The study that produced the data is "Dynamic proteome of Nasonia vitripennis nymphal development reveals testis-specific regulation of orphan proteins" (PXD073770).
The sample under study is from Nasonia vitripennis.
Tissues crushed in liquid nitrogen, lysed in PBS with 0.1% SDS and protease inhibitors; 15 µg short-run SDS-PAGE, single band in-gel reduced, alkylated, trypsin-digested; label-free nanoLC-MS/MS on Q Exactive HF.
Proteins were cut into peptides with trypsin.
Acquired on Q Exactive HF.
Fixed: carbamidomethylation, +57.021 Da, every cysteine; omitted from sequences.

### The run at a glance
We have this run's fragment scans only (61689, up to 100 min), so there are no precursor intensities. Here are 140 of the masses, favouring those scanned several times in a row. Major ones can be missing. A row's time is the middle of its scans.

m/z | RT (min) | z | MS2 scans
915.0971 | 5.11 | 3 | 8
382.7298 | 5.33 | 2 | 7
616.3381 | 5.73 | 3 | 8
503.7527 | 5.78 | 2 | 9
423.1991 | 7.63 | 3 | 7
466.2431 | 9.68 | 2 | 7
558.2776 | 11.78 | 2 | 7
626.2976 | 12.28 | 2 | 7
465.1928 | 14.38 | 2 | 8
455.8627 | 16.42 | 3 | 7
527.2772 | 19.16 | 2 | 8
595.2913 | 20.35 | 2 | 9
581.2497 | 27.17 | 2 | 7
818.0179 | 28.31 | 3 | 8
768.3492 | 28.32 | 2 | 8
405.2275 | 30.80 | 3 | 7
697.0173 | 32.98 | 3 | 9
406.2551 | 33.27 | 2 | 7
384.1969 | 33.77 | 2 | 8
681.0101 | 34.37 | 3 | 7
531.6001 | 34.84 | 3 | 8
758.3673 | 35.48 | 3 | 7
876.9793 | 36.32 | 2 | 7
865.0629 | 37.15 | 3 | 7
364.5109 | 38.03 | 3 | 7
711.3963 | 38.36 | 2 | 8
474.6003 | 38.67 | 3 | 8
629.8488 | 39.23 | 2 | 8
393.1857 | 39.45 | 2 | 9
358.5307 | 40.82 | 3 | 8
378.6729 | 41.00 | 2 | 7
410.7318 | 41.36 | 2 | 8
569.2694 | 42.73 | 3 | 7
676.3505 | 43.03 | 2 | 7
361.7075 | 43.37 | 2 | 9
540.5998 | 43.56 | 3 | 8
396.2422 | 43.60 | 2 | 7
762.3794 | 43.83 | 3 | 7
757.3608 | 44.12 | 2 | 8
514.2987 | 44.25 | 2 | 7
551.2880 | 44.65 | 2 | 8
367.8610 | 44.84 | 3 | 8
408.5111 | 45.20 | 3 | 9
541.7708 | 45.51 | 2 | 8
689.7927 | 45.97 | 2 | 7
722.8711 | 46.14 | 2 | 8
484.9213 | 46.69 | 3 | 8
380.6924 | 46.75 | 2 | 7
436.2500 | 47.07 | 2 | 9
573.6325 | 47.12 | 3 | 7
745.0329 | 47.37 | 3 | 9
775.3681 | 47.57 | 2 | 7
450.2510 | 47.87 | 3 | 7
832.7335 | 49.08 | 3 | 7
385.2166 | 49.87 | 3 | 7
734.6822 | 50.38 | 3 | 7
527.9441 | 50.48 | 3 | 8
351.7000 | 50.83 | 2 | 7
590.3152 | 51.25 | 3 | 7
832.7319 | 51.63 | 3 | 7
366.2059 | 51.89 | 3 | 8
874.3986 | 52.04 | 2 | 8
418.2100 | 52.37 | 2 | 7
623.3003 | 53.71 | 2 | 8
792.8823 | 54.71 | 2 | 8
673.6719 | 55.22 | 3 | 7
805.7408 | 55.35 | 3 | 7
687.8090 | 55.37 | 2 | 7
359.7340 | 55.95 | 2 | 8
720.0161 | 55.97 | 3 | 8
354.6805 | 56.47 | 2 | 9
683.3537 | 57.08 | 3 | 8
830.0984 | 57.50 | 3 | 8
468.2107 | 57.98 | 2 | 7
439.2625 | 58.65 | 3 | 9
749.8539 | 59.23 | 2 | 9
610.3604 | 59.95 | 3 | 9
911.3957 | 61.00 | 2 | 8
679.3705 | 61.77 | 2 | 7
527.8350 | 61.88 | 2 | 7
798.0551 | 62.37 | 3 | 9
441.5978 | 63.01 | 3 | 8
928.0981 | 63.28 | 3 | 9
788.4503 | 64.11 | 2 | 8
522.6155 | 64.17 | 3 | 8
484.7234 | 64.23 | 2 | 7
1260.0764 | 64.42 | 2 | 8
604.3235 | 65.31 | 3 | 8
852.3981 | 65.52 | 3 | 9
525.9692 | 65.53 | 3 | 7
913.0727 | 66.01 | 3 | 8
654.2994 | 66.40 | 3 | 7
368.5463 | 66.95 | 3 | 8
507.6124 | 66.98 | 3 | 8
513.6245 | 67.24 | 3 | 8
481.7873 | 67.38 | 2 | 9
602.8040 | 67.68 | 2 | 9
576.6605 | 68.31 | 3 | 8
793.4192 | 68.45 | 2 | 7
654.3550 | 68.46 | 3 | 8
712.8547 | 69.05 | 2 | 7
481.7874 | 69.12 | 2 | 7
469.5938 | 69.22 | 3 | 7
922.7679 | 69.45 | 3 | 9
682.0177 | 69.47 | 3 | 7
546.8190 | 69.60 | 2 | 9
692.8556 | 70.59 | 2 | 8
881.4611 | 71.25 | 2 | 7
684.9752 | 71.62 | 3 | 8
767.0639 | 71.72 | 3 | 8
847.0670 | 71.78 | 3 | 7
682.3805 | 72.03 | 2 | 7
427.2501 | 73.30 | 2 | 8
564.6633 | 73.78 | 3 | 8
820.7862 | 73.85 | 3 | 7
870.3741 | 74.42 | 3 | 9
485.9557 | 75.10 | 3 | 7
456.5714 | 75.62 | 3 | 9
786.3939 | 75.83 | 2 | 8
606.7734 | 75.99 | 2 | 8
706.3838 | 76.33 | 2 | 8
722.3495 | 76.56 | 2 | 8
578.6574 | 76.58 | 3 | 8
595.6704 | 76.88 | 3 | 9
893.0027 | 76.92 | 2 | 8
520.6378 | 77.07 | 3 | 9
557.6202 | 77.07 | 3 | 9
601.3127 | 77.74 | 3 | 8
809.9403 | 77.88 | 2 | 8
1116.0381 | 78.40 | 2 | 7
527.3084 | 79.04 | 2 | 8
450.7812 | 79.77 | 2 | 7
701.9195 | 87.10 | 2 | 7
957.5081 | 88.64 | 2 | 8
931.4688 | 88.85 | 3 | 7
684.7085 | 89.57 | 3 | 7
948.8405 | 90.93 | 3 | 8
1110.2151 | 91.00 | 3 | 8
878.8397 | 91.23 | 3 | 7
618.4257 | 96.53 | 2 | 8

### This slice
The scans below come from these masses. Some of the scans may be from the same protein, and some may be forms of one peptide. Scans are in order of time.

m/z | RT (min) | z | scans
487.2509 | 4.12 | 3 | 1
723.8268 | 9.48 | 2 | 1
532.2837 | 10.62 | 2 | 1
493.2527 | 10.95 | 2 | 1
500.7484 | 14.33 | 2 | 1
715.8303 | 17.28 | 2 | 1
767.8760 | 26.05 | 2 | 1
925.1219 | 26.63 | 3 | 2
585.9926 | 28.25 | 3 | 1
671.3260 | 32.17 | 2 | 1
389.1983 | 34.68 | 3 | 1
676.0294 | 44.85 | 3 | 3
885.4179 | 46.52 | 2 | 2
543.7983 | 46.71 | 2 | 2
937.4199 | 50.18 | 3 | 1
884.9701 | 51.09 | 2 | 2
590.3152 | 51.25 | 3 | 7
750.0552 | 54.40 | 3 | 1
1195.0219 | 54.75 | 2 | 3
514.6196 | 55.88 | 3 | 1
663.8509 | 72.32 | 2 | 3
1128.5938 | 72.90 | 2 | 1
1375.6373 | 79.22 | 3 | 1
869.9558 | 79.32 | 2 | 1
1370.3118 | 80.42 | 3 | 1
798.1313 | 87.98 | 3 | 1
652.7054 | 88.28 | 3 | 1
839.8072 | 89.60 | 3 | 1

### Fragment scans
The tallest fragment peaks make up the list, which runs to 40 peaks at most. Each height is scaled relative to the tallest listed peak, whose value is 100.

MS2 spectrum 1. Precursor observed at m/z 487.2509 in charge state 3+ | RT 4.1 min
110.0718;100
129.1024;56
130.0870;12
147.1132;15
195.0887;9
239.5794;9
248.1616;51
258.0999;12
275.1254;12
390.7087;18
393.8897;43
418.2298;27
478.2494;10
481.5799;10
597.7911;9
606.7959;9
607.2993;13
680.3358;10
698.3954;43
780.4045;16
Assigned peaks:
- y1 +K, 147.1132
- y2 +T, 248.1616
- y4 +TE, 478.2494
- y7 +SSK, 780.4045
- y7++, 390.7087
- b2 +HG, 195.0887
- b6, 680.3358
- b11++, 606.7959
- y1-H2O, 129.1024
- y1-NH3, 130.0870
- b11-H2O++, 597.7911
- prec-NH3+++, 481.5799
- immonium H, 110.0718
- b11++ isotope, 607.2993
Peptide: HGKELDSSKTETK (90%)
Source protein: RanBD1 domain-containing protein (100121592, A0A7M7G6J7)

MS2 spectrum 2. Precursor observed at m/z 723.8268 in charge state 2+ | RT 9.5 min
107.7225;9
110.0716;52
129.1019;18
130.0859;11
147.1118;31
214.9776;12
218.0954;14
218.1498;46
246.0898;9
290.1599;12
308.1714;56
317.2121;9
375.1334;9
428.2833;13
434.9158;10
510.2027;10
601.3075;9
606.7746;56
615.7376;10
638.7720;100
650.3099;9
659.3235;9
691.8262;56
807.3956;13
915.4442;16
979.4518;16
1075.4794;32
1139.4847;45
Assigned peaks:
- y1 +K, 147.1118
- y2 +A, 218.1498
- y3 +V, 317.2121
- y8, 807.3956
- y10 +GD, 979.4518
- y11 +C, 1139.4847
- y12++ +H, 638.7720
- b3 +AVH, 308.1714
- y1-H2O, 129.1019
- y1-NH3, 130.0859
- y11-CH4SO, 1075.4794
- y12-CH4SO++, 606.7746
- b3-H2O, 290.1599
- prec-CH4SO++, 691.8262
- immonium H, 110.0716
Peptide: AVHCGDTGM[Oxidation]GQVAK (99%)
Source protein: 3-hydroxyisobutyrate dehydrogenase (A0A7M7QHM4)

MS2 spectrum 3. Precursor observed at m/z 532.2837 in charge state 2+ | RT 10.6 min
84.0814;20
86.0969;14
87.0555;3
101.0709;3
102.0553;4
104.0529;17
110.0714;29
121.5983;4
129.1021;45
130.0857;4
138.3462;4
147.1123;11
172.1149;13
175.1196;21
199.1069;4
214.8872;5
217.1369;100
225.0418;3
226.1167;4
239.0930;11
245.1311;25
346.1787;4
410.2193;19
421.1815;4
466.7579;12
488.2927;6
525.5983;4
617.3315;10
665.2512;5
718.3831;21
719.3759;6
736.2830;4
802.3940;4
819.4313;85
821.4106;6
Assigned peaks:
- y1 +R, 175.1196
- y4 +QGK, 488.2927
- y5 +E, 617.3315
- y6 +T, 718.3831
- y7 +T, 819.4313
- y7++, 410.2193
- y8++ +I, 466.7579
- b2 +MI, 245.1311
- b3 +T, 346.1787
- a2, 217.1369
- immonium K-NH3, 84.0814
- immonium L/I, 86.0969
- immonium Q, 101.0709
- immonium E, 102.0553
- immonium M, 104.0529
Peptide: MITTEQGKR (99%)
Source protein: Rheb (100113870, A0A7M7LTR9)

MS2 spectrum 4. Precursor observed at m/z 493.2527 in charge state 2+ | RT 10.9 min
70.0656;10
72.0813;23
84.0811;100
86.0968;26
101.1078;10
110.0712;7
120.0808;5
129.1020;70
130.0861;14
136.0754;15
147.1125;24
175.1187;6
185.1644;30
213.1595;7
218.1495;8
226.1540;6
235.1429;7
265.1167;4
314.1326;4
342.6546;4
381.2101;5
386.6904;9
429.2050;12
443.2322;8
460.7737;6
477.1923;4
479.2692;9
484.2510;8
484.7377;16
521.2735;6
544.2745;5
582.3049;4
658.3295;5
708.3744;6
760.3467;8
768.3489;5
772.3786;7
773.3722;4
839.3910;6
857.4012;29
Assigned peaks:
- y1 +K, 147.1125
- y2 +A, 218.1495
- y3 +Y, 381.2101
- y4 +Y, 544.2745
- y6 +SE, 760.3467
- y7 +P, 857.4012
- y7++, 429.2050
- b2 +KP, 226.1540
- b6, 768.3489
- b7 +A, 839.3910
- y1-H2O, 129.1020
- y1-NH3, 130.0861
- a1, 101.1078
- prec-H2O++, 484.2510
- prec-NH3++, 484.7377
- PSE internal, 314.1326
- immonium P, 70.0656
- immonium K-NH3, 84.0811
- immonium Y, 136.0754
Peptide: KPSEYYAK (99%)
Source protein: RanBD1 domain-containing protein (100121592, A0A7M7G6J7)

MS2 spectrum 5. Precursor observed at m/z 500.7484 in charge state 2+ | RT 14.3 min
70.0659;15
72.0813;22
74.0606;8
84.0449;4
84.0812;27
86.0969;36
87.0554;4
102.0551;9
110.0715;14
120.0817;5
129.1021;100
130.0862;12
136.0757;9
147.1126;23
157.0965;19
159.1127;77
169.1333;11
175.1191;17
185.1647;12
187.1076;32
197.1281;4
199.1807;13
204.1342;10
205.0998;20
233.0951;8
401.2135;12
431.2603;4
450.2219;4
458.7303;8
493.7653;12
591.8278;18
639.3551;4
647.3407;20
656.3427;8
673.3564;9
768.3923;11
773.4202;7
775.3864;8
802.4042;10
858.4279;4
Assigned peaks:
- y1 +K, 147.1126
- y2 +G, 204.1342
- y5 +GLG, 431.2603
- y7 +AH, 639.3551
- y8 +E, 768.3923
- y9++ +M, 450.2219
- b2 +TM, 233.0951
- y1-H2O, 129.1021
- y1-NH3, 130.0862
- y2-NH3, 187.1076
- a1, 74.0606
- a2, 205.0998
- immonium E-H2O, 84.0449
- immonium K-NH3, 84.0812
- immonium L/I, 86.0969
- immonium E, 102.0551
- immonium H, 110.0715
Peptide: TMEAHGLGGK (99%)
Source protein: 3-hydroxyisobutyrate dehydrogenase (A0A7M7QHM4)

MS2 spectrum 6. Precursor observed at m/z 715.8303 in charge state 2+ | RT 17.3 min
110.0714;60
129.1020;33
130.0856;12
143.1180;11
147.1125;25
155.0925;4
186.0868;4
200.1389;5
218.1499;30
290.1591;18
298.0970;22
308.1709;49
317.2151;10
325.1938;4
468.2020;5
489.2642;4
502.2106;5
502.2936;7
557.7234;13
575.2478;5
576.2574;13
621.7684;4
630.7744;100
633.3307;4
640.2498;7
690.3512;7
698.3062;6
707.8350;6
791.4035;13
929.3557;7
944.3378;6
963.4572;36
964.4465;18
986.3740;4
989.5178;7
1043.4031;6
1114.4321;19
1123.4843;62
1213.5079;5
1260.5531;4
Relative to scan 2, the neutral mass is about 15.99 Da lighter. Recurring here: scan 2's b3, y1, y2 and y3. Shifted by that mass, divided by the ion's charge: scan 2's y8 to 791.4035, y10 to 963.4572, y11 to 1123.4843, y12++ to 630.7744.
Assigned peaks:
- y1 +K, 147.1125
- y2 +A, 218.1499
- y3 +V, 317.2151
- y5 +GQ, 502.2936
- y6 +M, 633.3307
- y7 +G, 690.3512
- y8 +T, 791.4035
- y10 +GD, 963.4572
- y11 +C, 1123.4843
- y12 +H, 1260.5531
- y12++, 630.7744
- b3 +AVH, 308.1709
- b4 +C, 468.2020
- b6 +GD, 640.2498
- b9 +TGM, 929.3557
- b10 +G, 986.3740
- b11 +Q, 1114.4321
- b11++, 557.7234
- b12 +V, 1213.5079
- y1-H2O, 129.1020
- y1-NH3, 130.0856
- y2-H2O, 200.1389
- y12-H2O++, 621.7684
- b3-H2O, 290.1591
- a2, 143.1180
- GQ internal, 186.0868
- HC internal, 298.0970
- immonium H, 110.0714
Peptide: AVHCGDTGMGQVAK (99%)
Source protein: 3-hydroxyisobutyrate dehydrogenase (A0A7M7QHM4)

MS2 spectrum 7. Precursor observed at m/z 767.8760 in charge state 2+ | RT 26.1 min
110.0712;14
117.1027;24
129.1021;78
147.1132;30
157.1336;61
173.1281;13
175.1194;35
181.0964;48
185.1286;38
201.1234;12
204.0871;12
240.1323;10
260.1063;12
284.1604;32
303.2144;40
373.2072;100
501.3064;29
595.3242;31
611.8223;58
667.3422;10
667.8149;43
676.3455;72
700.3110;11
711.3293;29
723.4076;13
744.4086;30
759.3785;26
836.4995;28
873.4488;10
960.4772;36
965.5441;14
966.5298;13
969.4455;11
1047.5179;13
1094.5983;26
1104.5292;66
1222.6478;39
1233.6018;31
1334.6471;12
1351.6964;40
Assigned peaks:
- y1 +K, 147.1132
- y3 +PE, 373.2072
- y4 +K, 501.3064
- y6 +GW, 744.4086
- y7 +E, 873.4488
- y8 +S, 960.4772
- y9 +S, 1047.5179
- y10 +G, 1104.5292
- y12 +TE, 1334.6471
- y12++, 667.8149
- y13++ +S, 711.3293
- b2 +LS, 201.1234
- y1-H2O, 129.1021
- b3-H2O, 284.1604
- a2, 173.1281
Peptide: LSTEGSSEGWKPEK (99%)
Source protein: RanBD1 domain-containing protein (100121592, A0A7M7G6J7)
Another precursor seems to contribute: AIEGAEELKYEKR, 2+, precursor 768.41. Ions: y1 175.1194, b2 185.1286, y2 303.2144, y4 595.3242, b7 700.3110, y6 836.4995, y7 965.5441, y10 1222.6478, b11 1233.6018

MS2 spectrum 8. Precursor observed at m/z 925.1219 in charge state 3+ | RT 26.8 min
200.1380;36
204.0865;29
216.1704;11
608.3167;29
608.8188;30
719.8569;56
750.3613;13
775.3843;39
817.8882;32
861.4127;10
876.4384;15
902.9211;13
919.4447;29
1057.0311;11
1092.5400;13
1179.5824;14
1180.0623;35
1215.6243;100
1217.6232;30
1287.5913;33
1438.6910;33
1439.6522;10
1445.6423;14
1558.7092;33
Assigned peaks:
- y8, 775.3843
- y9 +T, 876.4384
- y12 +PNK, 1215.6243
- y12++, 608.3167
- y21++, 1057.0311
- y22++ +A, 1092.5400
- y24++ +SS, 1179.5824
- y26++ +SE, 1287.5913
- b2 +AK, 200.1380
- b15, 1445.6423
- b16 +I, 1558.7092
- prec-NH3+++, 919.4447
- y12++ isotope, 608.8188
Peptide: AKSESSASTTSSSSFIPNKTPATNGSTK (90%)
Source protein: RanBD1 domain-containing protein (100121592, A0A7M7G6J7)

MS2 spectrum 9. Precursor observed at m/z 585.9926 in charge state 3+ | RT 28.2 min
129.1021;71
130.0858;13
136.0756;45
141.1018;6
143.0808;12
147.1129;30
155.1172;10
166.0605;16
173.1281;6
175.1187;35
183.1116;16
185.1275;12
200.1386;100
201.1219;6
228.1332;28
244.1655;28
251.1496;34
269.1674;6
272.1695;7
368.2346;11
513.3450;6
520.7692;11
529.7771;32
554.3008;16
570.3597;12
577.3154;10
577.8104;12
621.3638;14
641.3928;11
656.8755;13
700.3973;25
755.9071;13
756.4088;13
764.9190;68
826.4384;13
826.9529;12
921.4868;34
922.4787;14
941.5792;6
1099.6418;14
Assigned peaks:
- y1 +K, 147.1129
- y2 +P, 244.1655
- y5 +PTK, 570.3597
- y6 +A, 641.3928
- y9 +ATK, 941.5792
- y11 +SA, 1099.6418
- y13++ +AA, 621.3638
- y14++ +A, 656.8755
- y15++ +S, 700.3973
- y16++ +E, 764.9190
- b2 +NI, 228.1332
- y1-H2O, 129.1021
- y1-NH3, 130.0858
- y16-H2O++, 755.9071
- y16-NH3++, 756.4088
- a2, 200.1386
- AA internal, 143.0808
Peptide: NIESAAASAATKAPTKPK (99%)
Source protein: Microtubule-associated protein futsch (A0A7M7HGD8)

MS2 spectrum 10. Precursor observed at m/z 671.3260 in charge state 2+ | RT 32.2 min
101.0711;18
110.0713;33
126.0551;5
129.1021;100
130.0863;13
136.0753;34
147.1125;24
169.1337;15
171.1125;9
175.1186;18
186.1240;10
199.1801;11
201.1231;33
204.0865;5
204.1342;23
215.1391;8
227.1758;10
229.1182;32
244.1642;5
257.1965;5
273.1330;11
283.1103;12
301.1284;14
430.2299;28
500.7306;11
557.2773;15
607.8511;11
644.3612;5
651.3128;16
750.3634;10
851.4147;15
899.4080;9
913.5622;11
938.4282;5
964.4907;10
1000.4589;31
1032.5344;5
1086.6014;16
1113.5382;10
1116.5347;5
Assigned peaks:
- y1 +K, 147.1125
- y2 +G, 204.1342
- y8, 899.4080
- y9 +T, 1000.4589
- y9++, 500.7306
- y10 +I, 1113.5382
- y10++, 557.2773
- b2 +DL, 229.1182
- y1-H2O, 129.1021
- y1-NH3, 130.0863
- y2-H2O, 186.1240
- a2, 201.1231
- immonium Y, 136.0753
Peptide: DLITDDKSYSGK (90%)
Source protein: Microtubule-associated protein futsch (A0A7M7HGD8)

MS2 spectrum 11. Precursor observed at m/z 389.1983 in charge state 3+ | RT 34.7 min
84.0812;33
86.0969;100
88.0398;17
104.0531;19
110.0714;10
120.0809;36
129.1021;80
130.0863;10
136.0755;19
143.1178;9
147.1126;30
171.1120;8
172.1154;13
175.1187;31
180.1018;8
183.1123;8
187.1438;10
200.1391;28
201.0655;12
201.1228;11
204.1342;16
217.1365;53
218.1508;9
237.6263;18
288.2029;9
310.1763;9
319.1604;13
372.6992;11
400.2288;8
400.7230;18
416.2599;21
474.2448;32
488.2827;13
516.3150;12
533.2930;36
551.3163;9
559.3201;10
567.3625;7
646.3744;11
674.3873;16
Assigned peaks: none made
Peptide: no confident match

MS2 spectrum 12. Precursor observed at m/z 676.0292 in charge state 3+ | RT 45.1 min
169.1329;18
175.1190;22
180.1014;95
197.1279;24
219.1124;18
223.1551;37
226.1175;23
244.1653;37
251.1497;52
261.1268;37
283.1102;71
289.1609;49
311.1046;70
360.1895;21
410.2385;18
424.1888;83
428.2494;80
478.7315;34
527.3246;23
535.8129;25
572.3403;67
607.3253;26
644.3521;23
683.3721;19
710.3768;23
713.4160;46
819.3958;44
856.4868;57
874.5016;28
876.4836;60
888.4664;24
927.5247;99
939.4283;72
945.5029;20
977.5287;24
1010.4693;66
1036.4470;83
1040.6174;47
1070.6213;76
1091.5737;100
Assigned peaks:
- y7, 874.5016
- y9 +PV, 1070.6213
- y9++, 535.8129
- y12++ +PDH, 710.3768
- y15++ +EIN, 888.4664
- b2 +HL, 251.1497
- b5 +EIN, 607.3253
- b7 +PD, 819.3958
- b8++ +H, 478.7315
- y4-H2O, 527.3246
- y7-H2O, 856.4868
- b8-NH3, 939.4283
- a2, 223.1551
Peptide: HLEINPDHPVIDTLREK (90%)
Source protein: Heat shock protein 83 (A0A7M7GKI1)
Another precursor seems to contribute: IM[Oxidation]NTYSVVPSPK, 2+, precursor 676.35. Ions: y2 244.1653, b2 261.1268, y4 428.2494, y7 713.4160, y8 876.4836, y9 977.5287, y10 1091.5737

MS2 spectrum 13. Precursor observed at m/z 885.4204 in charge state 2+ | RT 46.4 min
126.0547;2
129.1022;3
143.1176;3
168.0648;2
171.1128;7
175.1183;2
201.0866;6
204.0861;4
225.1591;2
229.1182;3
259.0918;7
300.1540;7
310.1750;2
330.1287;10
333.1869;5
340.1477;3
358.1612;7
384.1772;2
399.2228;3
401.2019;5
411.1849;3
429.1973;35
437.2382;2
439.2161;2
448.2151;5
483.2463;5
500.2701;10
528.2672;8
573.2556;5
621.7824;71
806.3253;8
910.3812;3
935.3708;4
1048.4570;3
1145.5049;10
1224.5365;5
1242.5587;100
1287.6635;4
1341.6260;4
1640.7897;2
Assigned peaks:
- y1 +R, 175.1183
- y3 +AS, 333.1869
- y4 +D, 448.2151
- y8, 806.3253
- y9 +E, 935.3708
- y10 +L, 1048.4570
- y11 +P, 1145.5049
- y11++, 573.2556
- y12 +P, 1242.5587
- y12++, 621.7824
- y13 +V, 1341.6260
- b2 +VA, 171.1128
- b3 +E, 300.1540
- b4 +E, 429.1973
- b5 +V, 528.2672
- y12-H2O, 1224.5365
- b4-H2O, 411.1849
- a2, 143.1176
- a4, 401.2019
- a5, 500.2701
- AE internal, 201.0866
- EV internal, 229.1182
- EE internal, 259.0918
- AEE internal, 330.1287
- EEV-H2O internal, 340.1477
- EEV internal, 358.1612
- PPLE internal, 437.2382
Peptide: VAEEVPPLEGGEDDASR (90%)
Source protein: Heat shock protein 83 (A0A7M7GKI1)

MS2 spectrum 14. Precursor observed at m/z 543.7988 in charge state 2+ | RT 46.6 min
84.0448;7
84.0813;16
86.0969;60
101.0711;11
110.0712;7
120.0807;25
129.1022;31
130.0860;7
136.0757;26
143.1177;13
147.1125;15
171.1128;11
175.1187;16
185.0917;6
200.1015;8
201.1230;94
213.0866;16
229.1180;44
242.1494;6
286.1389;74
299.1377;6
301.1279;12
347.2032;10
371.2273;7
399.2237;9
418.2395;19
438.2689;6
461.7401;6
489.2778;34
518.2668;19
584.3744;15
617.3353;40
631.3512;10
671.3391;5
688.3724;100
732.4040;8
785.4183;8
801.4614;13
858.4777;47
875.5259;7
Assigned peaks:
- y1 +R, 175.1187
- y3 +AT, 347.2032
- y4 +A, 418.2395
- y5 +A, 489.2778
- y6 +Q, 617.3353
- y7 +A, 688.3724
- y8 +L, 801.4614
- y9 +G, 858.4777
- b2 +DL, 229.1180
- b3 +G, 286.1389
- b4 +L, 399.2237
- a2, 201.1230
- a4, 371.2273
- LG-CO internal, 143.1177
- LG internal, 171.1128
- AQ internal, 200.1015
- GLA internal, 242.1494
- immonium Q-NH3, 84.0448
- immonium L/I, 86.0969
- immonium Q, 101.0711
Peptide: DLGLAQAAATR (99%)
Source protein: 3-hydroxyisobutyrate dehydrogenase (A0A7M7QHM4)

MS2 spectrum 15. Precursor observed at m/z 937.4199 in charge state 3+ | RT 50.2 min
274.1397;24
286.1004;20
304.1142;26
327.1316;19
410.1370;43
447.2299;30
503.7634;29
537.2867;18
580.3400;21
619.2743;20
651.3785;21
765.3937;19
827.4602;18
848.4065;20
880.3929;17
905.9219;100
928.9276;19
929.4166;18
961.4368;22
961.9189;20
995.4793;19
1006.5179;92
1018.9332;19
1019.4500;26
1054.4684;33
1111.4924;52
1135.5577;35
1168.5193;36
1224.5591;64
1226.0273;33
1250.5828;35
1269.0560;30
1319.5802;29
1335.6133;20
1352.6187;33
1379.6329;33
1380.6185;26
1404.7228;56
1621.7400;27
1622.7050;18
Assigned peaks:
- y5, 580.3400
- y6 +A, 651.3785
- y9 +PEE, 1006.5179
- y9++, 503.7634
- y10 +E, 1135.5577
- y11 +D, 1250.5828
- y12 +E, 1379.6329
- y14 +NQ, 1621.7400
- y16++ +NW, 961.4368
- y17++ +D, 1018.9332
- y18++ +A, 1054.4684
- y19++ +N, 1111.4924
- y22++ +SDL, 1269.0560
- y23++ +T, 1319.5802
- b3 +TAT, 274.1397
- TSD internal, 304.1142
Peptide: TATSDLNADNWNQEDEPEEAGTFKK (99%)
Source protein: RanBD1 domain-containing protein (100121592, A0A7M7G6J7)

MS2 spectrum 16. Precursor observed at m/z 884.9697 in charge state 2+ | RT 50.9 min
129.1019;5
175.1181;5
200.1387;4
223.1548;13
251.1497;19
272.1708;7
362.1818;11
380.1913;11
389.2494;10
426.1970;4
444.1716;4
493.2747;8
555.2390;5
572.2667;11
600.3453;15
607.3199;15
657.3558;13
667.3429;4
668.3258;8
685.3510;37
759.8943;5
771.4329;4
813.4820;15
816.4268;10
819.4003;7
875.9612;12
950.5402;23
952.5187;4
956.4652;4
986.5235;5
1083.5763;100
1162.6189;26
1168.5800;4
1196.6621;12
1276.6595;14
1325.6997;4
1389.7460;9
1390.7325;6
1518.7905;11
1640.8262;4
Against scan 12, this peptide measures about 257.14 Da lighter. Shared peaks include scan 12's b2, b5 and b7. Moved by the same mass, divided by the ion's charge: that scan's y9 to 813.4820 (y7 here), y15++ to 759.8943 (y13++ here).
Assigned peaks:
- y1 +R, 175.1181
- y3 +TL, 389.2494
- y7, 813.4820
- y8 +H, 950.5402
- y10 +PD, 1162.6189
- y11 +N, 1276.6595
- y12 +I, 1389.7460
- y13 +E, 1518.7905
- y13++, 759.8943
- b2 +HL, 251.1497
- b3 +E, 380.1913
- b4 +I, 493.2747
- b5 +N, 607.3199
- b7 +PD, 819.4003
- b8 +H, 956.4652
- b3-H2O, 362.1818
- a2, 223.1548
- prec-H2O++, 875.9612
Peptide: HLEINPDHPVIDTLR (99%)
Source protein: Heat shock protein 83 (A0A7M7GKI1)
Another precursor seems to contribute: KGEQEIPGLTDTNIPR, 2+, precursor 884.46. Ions: y2 272.1708, b5 572.2667, y5 600.3453, b6 685.3510, y9 986.5235, y10 1083.5763, b11 1168.5800, y11 1196.6621, y12 1325.6997

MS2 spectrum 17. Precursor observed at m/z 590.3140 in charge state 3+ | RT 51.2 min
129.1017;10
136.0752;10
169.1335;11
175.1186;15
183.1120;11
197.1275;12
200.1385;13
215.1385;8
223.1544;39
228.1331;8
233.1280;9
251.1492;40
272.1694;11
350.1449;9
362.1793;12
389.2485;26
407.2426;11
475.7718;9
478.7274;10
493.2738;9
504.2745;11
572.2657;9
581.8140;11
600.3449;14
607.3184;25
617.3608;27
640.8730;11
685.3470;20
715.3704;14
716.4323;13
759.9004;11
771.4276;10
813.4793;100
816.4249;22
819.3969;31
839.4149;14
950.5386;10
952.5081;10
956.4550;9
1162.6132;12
The same neutral mass as scan 16, in a different charge state and at about the same time. The peaks in common include scan 16's b7, b8, y1, y3, y7, y8, y10 and y13++.
Assigned peaks:
- y1 +R, 175.1186
- y3 +TL, 389.2485
- y4 +D, 504.2745
- y5 +I, 617.3608
- y6 +V, 716.4323
- y7 +P, 813.4793
- y7++, 407.2426
- y8 +H, 950.5386
- y8++, 475.7718
- y10 +PD, 1162.6132
- y10++, 581.8140
- y13++ +EIN, 759.9004
- b2 +HL, 251.1492
- b4 +EI, 493.2738
- b5 +N, 607.3184
- b7 +PD, 819.3969
- b8 +H, 956.4550
- b8++, 478.7274
- b3-H2O, 362.1793
- a2, 223.1544
- PV-CO internal, 169.1335
- PV internal, 197.1275
- IN-CO internal, 200.1385
- TL internal, 215.1385
- IN internal, 228.1331
- PDH internal, 350.1449
Peptide: HLEINPDHPVIDTLR (99%)
Source protein: Heat shock protein 83 (A0A7M7GKI1)

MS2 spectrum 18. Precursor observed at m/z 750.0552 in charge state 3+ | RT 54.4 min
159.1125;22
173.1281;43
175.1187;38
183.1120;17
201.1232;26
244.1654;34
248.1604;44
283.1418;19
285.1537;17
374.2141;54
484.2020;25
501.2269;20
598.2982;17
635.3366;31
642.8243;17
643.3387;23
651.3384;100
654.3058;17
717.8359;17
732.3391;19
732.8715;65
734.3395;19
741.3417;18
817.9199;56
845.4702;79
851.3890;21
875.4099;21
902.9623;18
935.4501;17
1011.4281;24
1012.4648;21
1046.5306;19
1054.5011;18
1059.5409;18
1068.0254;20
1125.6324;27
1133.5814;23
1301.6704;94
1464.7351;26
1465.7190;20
Assigned peaks:
- y2 +TK, 248.1604
- y6, 635.3366
- y8 +PL, 845.4702
- y11 +SSN, 1133.5814
- y13 +PA, 1301.6704
- y13++, 651.3384
- y14 +Y, 1464.7351
- y14++, 732.8715
- y16++ +GI, 817.9199
- y18++ +GI, 902.9623
- y21++ +SEN, 1068.0254
- b2 +IS, 201.1232
- b5 +ENG, 501.2269
- y13-NH3++, 642.8243
- b2-H2O, 183.1120
- b5-NH3, 484.2020
- b7-NH3, 654.3058
- a2, 173.1281
- NGI internal, 285.1537
Peptide: ISENGIGIYPASSNPLGSKDTK (99%)
Source protein: RanBD1 domain-containing protein (100121592, A0A7M7G6J7)

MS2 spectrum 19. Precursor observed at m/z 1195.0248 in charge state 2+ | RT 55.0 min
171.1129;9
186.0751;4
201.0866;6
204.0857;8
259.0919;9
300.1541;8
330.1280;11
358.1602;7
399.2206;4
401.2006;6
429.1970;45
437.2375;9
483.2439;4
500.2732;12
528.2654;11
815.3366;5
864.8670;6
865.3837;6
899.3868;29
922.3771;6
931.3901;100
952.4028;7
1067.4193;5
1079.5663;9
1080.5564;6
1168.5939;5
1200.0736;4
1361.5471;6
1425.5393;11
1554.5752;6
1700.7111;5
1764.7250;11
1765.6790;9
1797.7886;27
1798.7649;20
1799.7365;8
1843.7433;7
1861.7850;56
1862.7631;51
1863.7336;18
Compared with scan 13, this peptide measures about 619.21 Da heavier. Recurring here: scan 13's b2, b3, b4 and b5. Moved by the same mass: that scan's y3 to 952.4028 (y8 here), y4 to 1067.4193 (y9 here), y8 to 1425.5393 (y13 here), y9 to 1554.5752 (y14 here), y11 to 1764.7250 (y16 here).
Assigned peaks:
- y8, 952.4028
- y9 +D, 1067.4193
- y13, 1425.5393
- y14 +E, 1554.5752
- y16 +PL, 1764.7250
- y17 +P, 1861.7850
- y17++, 931.3901
- b2 +VA, 171.1129
- b3 +E, 300.1541
- b4 +E, 429.1970
- b5 +V, 528.2654
- y13-CH4SO, 1361.5471
- y16-CH4SO, 1700.7111
- y17-H2O, 1843.7433
- y17-CH4SO++, 899.3868
- y17-H2O++, 922.3771
- a4, 401.2006
- a5, 500.2732
- AE internal, 201.0866
- EE internal, 259.0919
- AEE internal, 330.1280
- EEV internal, 358.1602
- PPLE internal, 437.2375
Peptide: VAEEVPPLEGGEDDASRM[Oxidation]EEVD (90%)
Source protein: Heat shock protein 83 (A0A7M7GKI1)

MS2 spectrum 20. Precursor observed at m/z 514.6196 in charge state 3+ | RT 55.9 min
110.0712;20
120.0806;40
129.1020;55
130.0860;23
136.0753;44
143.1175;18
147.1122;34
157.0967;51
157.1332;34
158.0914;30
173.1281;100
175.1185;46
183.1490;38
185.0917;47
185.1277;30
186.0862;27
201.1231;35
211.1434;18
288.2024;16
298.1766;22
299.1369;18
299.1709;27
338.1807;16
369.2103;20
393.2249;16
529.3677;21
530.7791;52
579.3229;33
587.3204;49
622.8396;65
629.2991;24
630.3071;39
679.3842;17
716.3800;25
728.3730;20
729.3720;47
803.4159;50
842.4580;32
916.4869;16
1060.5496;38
Assigned peaks:
- y1 +R, 175.1185
- y2 +Y, 338.1807
- y4 +QI, 579.3229
- y5 +H, 716.3800
- y6 +S, 803.4159
- y9 +GSL, 1060.5496
- y9++, 530.7791
- y10++ +L, 587.3204
- y11++ +A, 622.8396
- y12++ +I, 679.3842
- b2 +SP, 185.0917
- b3 +I, 298.1766
- b4 +A, 369.2103
- y1-NH3, 158.0914
- a2, 157.0967
- IA-CO internal, 157.1332
- SL-CO internal, 173.1281
- PI-CO internal, 183.1490
- IA internal, 185.1277
- SL internal, 201.1231
- PI internal, 211.1434
- immonium H, 110.0712
- immonium Y, 136.0753
Peptide: SPIALGSLSHQIYR (99%)
Source protein: 3-hydroxyisobutyrate dehydrogenase (A0A7M7QHM4)

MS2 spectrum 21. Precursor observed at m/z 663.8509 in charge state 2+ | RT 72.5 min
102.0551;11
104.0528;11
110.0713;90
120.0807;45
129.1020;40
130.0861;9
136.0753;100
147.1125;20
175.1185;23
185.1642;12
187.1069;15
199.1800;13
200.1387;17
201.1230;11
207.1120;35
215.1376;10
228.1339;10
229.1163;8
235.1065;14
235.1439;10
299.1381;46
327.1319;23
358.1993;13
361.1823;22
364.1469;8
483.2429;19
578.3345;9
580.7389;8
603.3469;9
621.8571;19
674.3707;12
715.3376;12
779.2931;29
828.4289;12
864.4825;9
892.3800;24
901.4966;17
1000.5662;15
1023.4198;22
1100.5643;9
Assigned peaks:
- y1 +K, 147.1125
- y6, 674.3707
- y8 +NL, 901.4966
- y9 +V, 1000.5662
- b2 +YY, 327.1319
- y1-H2O, 129.1020
- y1-NH3, 130.0861
- a2, 299.1381
- immonium E, 102.0551
- immonium Y, 136.0753
Peptide: YYVNLADELVK (85%)
Source protein: Pyruvate carboxylase (100115516, A0A7M7TEM9)

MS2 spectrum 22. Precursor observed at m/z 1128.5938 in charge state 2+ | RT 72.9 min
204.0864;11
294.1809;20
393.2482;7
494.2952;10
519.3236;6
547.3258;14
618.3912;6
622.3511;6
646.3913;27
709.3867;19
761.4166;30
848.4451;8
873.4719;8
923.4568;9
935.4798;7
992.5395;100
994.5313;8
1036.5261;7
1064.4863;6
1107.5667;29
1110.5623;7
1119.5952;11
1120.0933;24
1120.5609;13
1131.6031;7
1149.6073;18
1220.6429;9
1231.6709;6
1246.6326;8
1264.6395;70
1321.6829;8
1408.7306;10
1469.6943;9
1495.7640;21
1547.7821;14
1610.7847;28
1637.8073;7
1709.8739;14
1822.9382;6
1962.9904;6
Assigned peaks:
- y2 +FK, 294.1809
- y3 +V, 393.2482
- y4 +T, 494.2952
- y5 +Q, 622.3511
- y6 +S, 709.3867
- y9 +PSV, 992.5395
- y10 +D, 1107.5667
- y11 +I, 1220.6429
- y12 +T, 1321.6829
- y13 +S, 1408.7306
- y14 +S, 1495.7640
- y15 +D, 1610.7847
- y16 +V, 1709.8739
- y17 +L, 1822.9382
- b5, 547.3258
- b6 +V, 646.3913
- b7 +D, 761.4166
- b8 +S, 848.4451
- b9 +S, 935.4798
- b10 +T, 1036.5261
- b11 +I, 1149.6073
- b12 +D, 1264.6395
- b15 +PSV, 1547.7821
- b19, 1962.9904
- b11-H2O, 1131.6031
- b12-H2O, 1246.6326
- b18-H2O++, 923.4568
- a5, 519.3236
- a6, 618.3912
- prec-H2O++, 1119.5952
- prec-H2O++ isotope, 1120.0933
Peptide: KGTFLVDSSTIDPSVSQTVFK (99%)
Source protein: 3-hydroxyisobutyrate dehydrogenase (A0A7M7QHM4)

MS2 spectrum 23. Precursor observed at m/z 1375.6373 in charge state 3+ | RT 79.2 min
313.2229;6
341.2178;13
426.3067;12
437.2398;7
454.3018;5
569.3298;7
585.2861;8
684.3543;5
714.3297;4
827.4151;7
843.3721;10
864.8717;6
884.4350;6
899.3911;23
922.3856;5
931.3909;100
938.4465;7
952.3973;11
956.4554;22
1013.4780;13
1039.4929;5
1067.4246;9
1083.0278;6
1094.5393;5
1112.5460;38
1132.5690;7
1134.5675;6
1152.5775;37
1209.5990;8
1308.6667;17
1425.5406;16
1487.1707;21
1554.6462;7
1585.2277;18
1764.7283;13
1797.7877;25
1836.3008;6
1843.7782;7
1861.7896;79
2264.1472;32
Compared with scan 19, the neutral mass is about 1735.86 Da heavier. Shared peaks include scan 19's y8, y9, y13, y16, y17 and y17++.
Assigned peaks:
- y8, 952.3973
- y9 +D, 1067.4246
- y13, 1425.5406
- y16 +PLE, 1764.7283
- y17 +P, 1861.7896
- y17++, 931.3909
- y27++, 1487.1707
- y29++ +PV, 1585.2277
- y33++, 1836.3008
- b4, 341.2178
- b5 +I, 454.3018
- b6 +D, 569.3298
- b8 +EE, 827.4151
- b9 +E, 956.4554
- b11 +PV, 1152.5775
- b20++, 1083.0278
- b21++ +V, 1132.5690
- y17-CH4SO, 1797.7877
- y17-H2O, 1843.7782
- y17-CH4SO++, 899.3911
- y17-H2O++, 922.3856
- b9-H2O, 938.4465
- b11-H2O, 1134.5675
- a4, 313.2229
- a5, 426.3067
- PPLE internal, 437.2398
- PEETK internal, 585.2861
- PEETKV internal, 684.3543
Peptide: LGLGIDEEEPVPEETKVAEEVPPLEGGEDDASRM[Oxidation]EEVD (90%)
Source protein: Heat shock protein 83 (A0A7M7GKI1)

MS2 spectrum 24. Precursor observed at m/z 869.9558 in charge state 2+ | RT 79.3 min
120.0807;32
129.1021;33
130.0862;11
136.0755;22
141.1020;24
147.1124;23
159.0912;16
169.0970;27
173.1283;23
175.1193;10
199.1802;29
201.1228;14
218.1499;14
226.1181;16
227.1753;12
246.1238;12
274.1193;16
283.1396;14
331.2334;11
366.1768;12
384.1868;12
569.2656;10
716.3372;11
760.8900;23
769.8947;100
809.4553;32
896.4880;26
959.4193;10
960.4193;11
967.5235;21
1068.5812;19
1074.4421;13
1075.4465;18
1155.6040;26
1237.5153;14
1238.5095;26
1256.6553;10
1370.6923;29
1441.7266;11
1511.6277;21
Assigned peaks:
- y1 +K, 147.1124
- y2 +A, 218.1499
- y3 +L, 331.2334
- y7, 809.4553
- y8 +S, 896.4880
- y9 +A, 967.5235
- y11 +ST, 1155.6040
- y12 +T, 1256.6553
- y14 +GG, 1370.6923
- y15 +A, 1441.7266
- y16++ +P, 769.8947
- b2 +SI, 201.1228
- y1-H2O, 129.1021
- y1-NH3, 130.0862
- y16-H2O++, 760.8900
- a2, 173.1283
- PA-CO internal, 141.1020
- PA internal, 169.0970
- PAG internal, 226.1181
- PAGG internal, 283.1396
- PAGGT internal, 384.1868
- immonium F, 120.0807
Peptide: SIPAGGTSTASPFSFLAK (99%)
Source protein: RanBD1 domain-containing protein (100121592, A0A7M7G6J7)
Another precursor seems to contribute: LISWYDNEFGYSSR, 2+, precursor 868.90. Ions: y1 175.1193, b2 227.1753, y5 569.2656, y6 716.3372, y8 959.4193, y9 1074.4421, y10 1237.5153

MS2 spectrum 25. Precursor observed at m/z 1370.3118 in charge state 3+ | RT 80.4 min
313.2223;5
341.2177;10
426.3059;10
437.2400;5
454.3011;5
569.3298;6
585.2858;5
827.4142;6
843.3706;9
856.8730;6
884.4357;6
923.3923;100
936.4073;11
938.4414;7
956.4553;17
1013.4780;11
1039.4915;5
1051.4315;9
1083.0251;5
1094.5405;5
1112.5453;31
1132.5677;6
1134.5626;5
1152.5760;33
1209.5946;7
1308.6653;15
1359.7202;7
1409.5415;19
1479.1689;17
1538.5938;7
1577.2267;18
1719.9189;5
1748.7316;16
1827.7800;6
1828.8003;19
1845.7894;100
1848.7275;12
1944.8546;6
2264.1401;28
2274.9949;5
Relative to scan 23, the neutral mass is about 15.98 Da lighter. Recurring here: scan 23's b4, b5, b6, b8, b9, b11, b20++ and b21++. Shifted by that mass: scan 23's y8 to 936.4073, y9 to 1051.4315, y13 to 1409.5415, y16 to 1748.7316, y17 to 1845.7894.
Assigned peaks:
- y8, 936.4073
- y9 +D, 1051.4315
- y13, 1409.5415
- y14 +E, 1538.5938
- y16 +PL, 1748.7316
- y17 +P, 1845.7894
- y17++, 923.3923
- y18 +V, 1944.8546
- y27++, 1479.1689
- y29++ +PV, 1577.2267
- b4, 341.2177
- b5 +I, 454.3011
- b6 +D, 569.3298
- b8 +EE, 827.4142
- b9 +E, 956.4553
- b11 +PV, 1152.5760
- b20++, 1083.0251
- b21 +V, 2264.1401
- b21++, 1132.5677
- y17-H2O, 1827.7800
- b9-H2O, 938.4414
- b11-H2O, 1134.5626
- a4, 313.2223
- a5, 426.3059
- PPLE internal, 437.2400
- PEETK internal, 585.2858
Peptide: LGLGIDEEEPVPEETKVAEEVPPLEGGEDDASRMEEVD (90%)
Source protein: Heat shock protein 83 (A0A7M7GKI1)

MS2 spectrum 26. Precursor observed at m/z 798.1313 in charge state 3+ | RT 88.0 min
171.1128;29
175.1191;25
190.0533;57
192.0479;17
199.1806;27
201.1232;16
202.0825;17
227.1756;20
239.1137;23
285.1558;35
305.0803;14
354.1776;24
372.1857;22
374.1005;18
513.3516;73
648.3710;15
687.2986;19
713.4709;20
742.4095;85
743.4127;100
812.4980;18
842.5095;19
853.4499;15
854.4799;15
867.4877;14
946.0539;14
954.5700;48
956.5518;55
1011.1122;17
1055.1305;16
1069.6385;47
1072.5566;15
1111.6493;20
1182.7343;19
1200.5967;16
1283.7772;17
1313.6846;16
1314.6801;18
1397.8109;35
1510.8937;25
Assigned peaks:
- y1 +R, 175.1191
- y4 +PIK, 513.3516
- y6 +SI, 713.4709
- y7 +E, 842.5095
- y8 +N, 956.5518
- y9 +L, 1069.6385
- y10 +L, 1182.7343
- y11 +T, 1283.7772
- y12 +N, 1397.8109
- y13 +L, 1510.8937
- y14++ +L, 812.4980
- y17++ +GNL, 954.5700
- y18++ +L, 1011.1122
- y20++ +NS, 1111.6493
- b2 +AV, 171.1128
- b3 +N, 285.1558
- b4 +S, 372.1857
- y17-NH3++, 946.0539
- b4-H2O, 354.1776
- LL-CO internal, 199.1806
- SL internal, 201.1232
- NS internal, 202.0825
- LL internal, 227.1756
Peptide: AVNSLGNLLLNTLLNESIPIKR (90%)
Source protein: RanBD1 domain-containing protein (100121592, A0A7M7G6J7)

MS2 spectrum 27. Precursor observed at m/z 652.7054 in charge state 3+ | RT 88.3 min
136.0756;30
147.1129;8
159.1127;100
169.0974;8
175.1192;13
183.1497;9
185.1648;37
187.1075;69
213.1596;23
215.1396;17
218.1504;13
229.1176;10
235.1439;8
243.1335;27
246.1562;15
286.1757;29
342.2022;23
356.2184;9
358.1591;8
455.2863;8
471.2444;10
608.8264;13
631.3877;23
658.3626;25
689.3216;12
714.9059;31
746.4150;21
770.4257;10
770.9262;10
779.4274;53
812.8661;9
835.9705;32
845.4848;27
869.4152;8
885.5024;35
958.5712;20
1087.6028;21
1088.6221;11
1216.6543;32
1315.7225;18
Assigned peaks:
- y1 +R, 175.1192
- y5, 631.3877
- y6 +D, 746.4150
- y7 +V, 845.4848
- y8 +I, 958.5712
- y9 +E, 1087.6028
- y10 +E, 1216.6543
- y10++, 608.8264
- y11 +V, 1315.7225
- y11++, 658.3626
- y12++ +I, 714.9059
- y13++ +E, 779.4274
- y14++ +I, 835.9705
- y15++ +V, 885.5024
- b2 +SV, 187.1075
- b3 +V, 286.1757
- y13-H2O++, 770.4257
- b2-H2O, 169.0974
- a2, 159.1127
- VI-CO internal, 185.1648
- VI internal, 213.1596
- IE-CO internal, 215.1396
- VE internal, 229.1176
- IE internal, 243.1335
- VIE internal, 342.2022
- IEI internal, 356.2184
- VEE internal, 358.1591
- VIEI internal, 455.2863
- EIVE internal, 471.2444
- y13-H2O++ isotope, 770.9262
Peptide: SVVIEIVEEIVDKQISR (99%)
Source protein: Microtubule-associated protein futsch (A0A7M7HGD8)

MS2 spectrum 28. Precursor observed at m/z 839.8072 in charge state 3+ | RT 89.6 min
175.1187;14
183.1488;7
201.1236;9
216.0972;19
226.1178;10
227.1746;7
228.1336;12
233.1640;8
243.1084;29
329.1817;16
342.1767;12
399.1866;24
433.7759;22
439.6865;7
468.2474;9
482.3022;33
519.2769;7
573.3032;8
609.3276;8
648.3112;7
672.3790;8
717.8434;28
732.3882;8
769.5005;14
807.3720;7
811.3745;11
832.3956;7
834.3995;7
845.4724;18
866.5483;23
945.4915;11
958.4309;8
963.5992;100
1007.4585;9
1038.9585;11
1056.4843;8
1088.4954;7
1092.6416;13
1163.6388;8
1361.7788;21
Assigned peaks:
- y1 +R, 175.1187
- y7, 769.5005
- y8 +P, 866.5483
- y8++, 433.7759
- y9 +P, 963.5992
- y9++, 482.3022
- y10 +E, 1092.6416
- y13 +PTA, 1361.7788
- b2 +TN, 216.0972
- b3 +I, 329.1817
- b5 +ML, 573.3032
- b6 +V, 672.3790
- b7 +C, 832.3956
- b8 +L, 945.4915
- LL internal, 227.1746
- NI internal, 228.1336
- PTAE internal, 399.1866
- PLPTAE internal, 609.3276
Peptide: TNIMLVCLPLPTAEPPPVATLLR as its M+1 isotope (99%)
Source protein: RanBD1 domain-containing protein (100121592, A0A7M7G6J7)

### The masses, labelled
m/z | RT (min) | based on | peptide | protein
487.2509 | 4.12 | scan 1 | HGKELDSSKTETK | RanBD1 domain-containing protein (A0A7M7G6J7)
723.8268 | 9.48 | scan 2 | AVHCGDTGM[Oxidation]GQVAK | 3-hydroxyisobutyrate dehydrogenase (A0A7M7QHM4)
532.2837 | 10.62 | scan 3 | MITTEQGKR | Rheb (A0A7M7LTR9)
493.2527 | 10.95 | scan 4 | KPSEYYAK | RanBD1 domain-containing protein (A0A7M7G6J7)
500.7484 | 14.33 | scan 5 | TMEAHGLGGK | 3-hydroxyisobutyrate dehydrogenase (A0A7M7QHM4)
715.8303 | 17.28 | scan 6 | AVHCGDTGMGQVAK | 3-hydroxyisobutyrate dehydrogenase (A0A7M7QHM4)
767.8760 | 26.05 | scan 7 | LSTEGSSEGWKPEK | RanBD1 domain-containing protein (A0A7M7G6J7)
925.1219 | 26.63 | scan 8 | AKSESSASTTSSSSFIPNKTPATNGSTK | RanBD1 domain-containing protein (A0A7M7G6J7)
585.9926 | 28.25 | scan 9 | NIESAAASAATKAPTKPK | Microtubule-associated protein futsch (A0A7M7HGD8)
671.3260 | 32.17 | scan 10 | DLITDDKSYSGK | Microtubule-associated protein futsch (A0A7M7HGD8)
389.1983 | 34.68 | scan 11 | unknown | -
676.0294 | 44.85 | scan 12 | HLEINPDHPVIDTLREK | Heat shock protein 83 (A0A7M7GKI1)
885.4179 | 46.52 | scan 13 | VAEEVPPLEGGEDDASR | Heat shock protein 83 (A0A7M7GKI1)
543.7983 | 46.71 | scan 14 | DLGLAQAAATR | 3-hydroxyisobutyrate dehydrogenase (A0A7M7QHM4)
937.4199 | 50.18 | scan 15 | TATSDLNADNWNQEDEPEEAGTFKK | RanBD1 domain-containing protein (A0A7M7G6J7)
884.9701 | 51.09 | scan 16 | HLEINPDHPVIDTLR | Heat shock protein 83 (A0A7M7GKI1)
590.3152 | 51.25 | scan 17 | HLEINPDHPVIDTLR | Heat shock protein 83 (A0A7M7GKI1)
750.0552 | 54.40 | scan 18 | ISENGIGIYPASSNPLGSKDTK | RanBD1 domain-containing protein (A0A7M7G6J7)
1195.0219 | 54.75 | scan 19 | VAEEVPPLEGGEDDASRM[Oxidation]EEVD | Heat shock protein 83 (A0A7M7GKI1)
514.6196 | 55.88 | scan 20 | SPIALGSLSHQIYR | 3-hydroxyisobutyrate dehydrogenase (A0A7M7QHM4)
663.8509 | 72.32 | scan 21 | YYVNLADELVK | Pyruvate carboxylase (A0A7M7TEM9)
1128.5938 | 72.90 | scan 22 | KGTFLVDSSTIDPSVSQTVFK | 3-hydroxyisobutyrate dehydrogenase (A0A7M7QHM4)
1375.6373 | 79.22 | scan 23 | LGLGIDEEEPVPEETKVAEEVPPLEGGEDDASRM[Oxidation]EEVD | Heat shock protein 83 (A0A7M7GKI1)
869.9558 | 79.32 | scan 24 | SIPAGGTSTASPFSFLAK | RanBD1 domain-containing protein (A0A7M7G6J7)
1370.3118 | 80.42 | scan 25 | LGLGIDEEEPVPEETKVAEEVPPLEGGEDDASRMEEVD | Heat shock protein 83 (A0A7M7GKI1)
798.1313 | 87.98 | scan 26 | AVNSLGNLLLNTLLNESIPIKR | RanBD1 domain-containing protein (A0A7M7G6J7)
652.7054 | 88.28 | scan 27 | SVVIEIVEEIVDKQISR | Microtubule-associated protein futsch (A0A7M7HGD8)
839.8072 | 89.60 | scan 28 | TNIMLVCLPLPTAEPPPVATLLR as its M+1 isotope | RanBD1 domain-containing protein (A0A7M7G6J7)

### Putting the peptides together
- Scans 1, 4, 7, 8, 15, 18, 24, 26 and 28: 9 peptides of RanBD1 domain-containing protein (100121592, A0A7M7G6J7). These scans cover residues 6-30, 68-135, 151-158, 200-212, 247-260, 449-470 and 474-496 of its 515 residues.
- Scans 2, 5, 6, 14, 20 and 22: 5 peptides of 3-hydroxyisobutyrate dehydrogenase (A0A7M7QHM4). These scans cover residues 110-130, 181-194, 270-280 and 283-306 of its 322 residues.
- Scans 9, 10 and 27: 3 peptides of Microtubule-associated protein futsch (A0A7M7HGD8). These scans cover residues 766-783, 1852-1868 and 4865-4876 of its 5421 residues.
- Scans 12, 13, 16, 17, 19, 23 and 25: 5 peptides of Heat shock protein 83 (A0A7M7GKI1). These scans cover residues 625-641 and 686-723 of its 723 residues.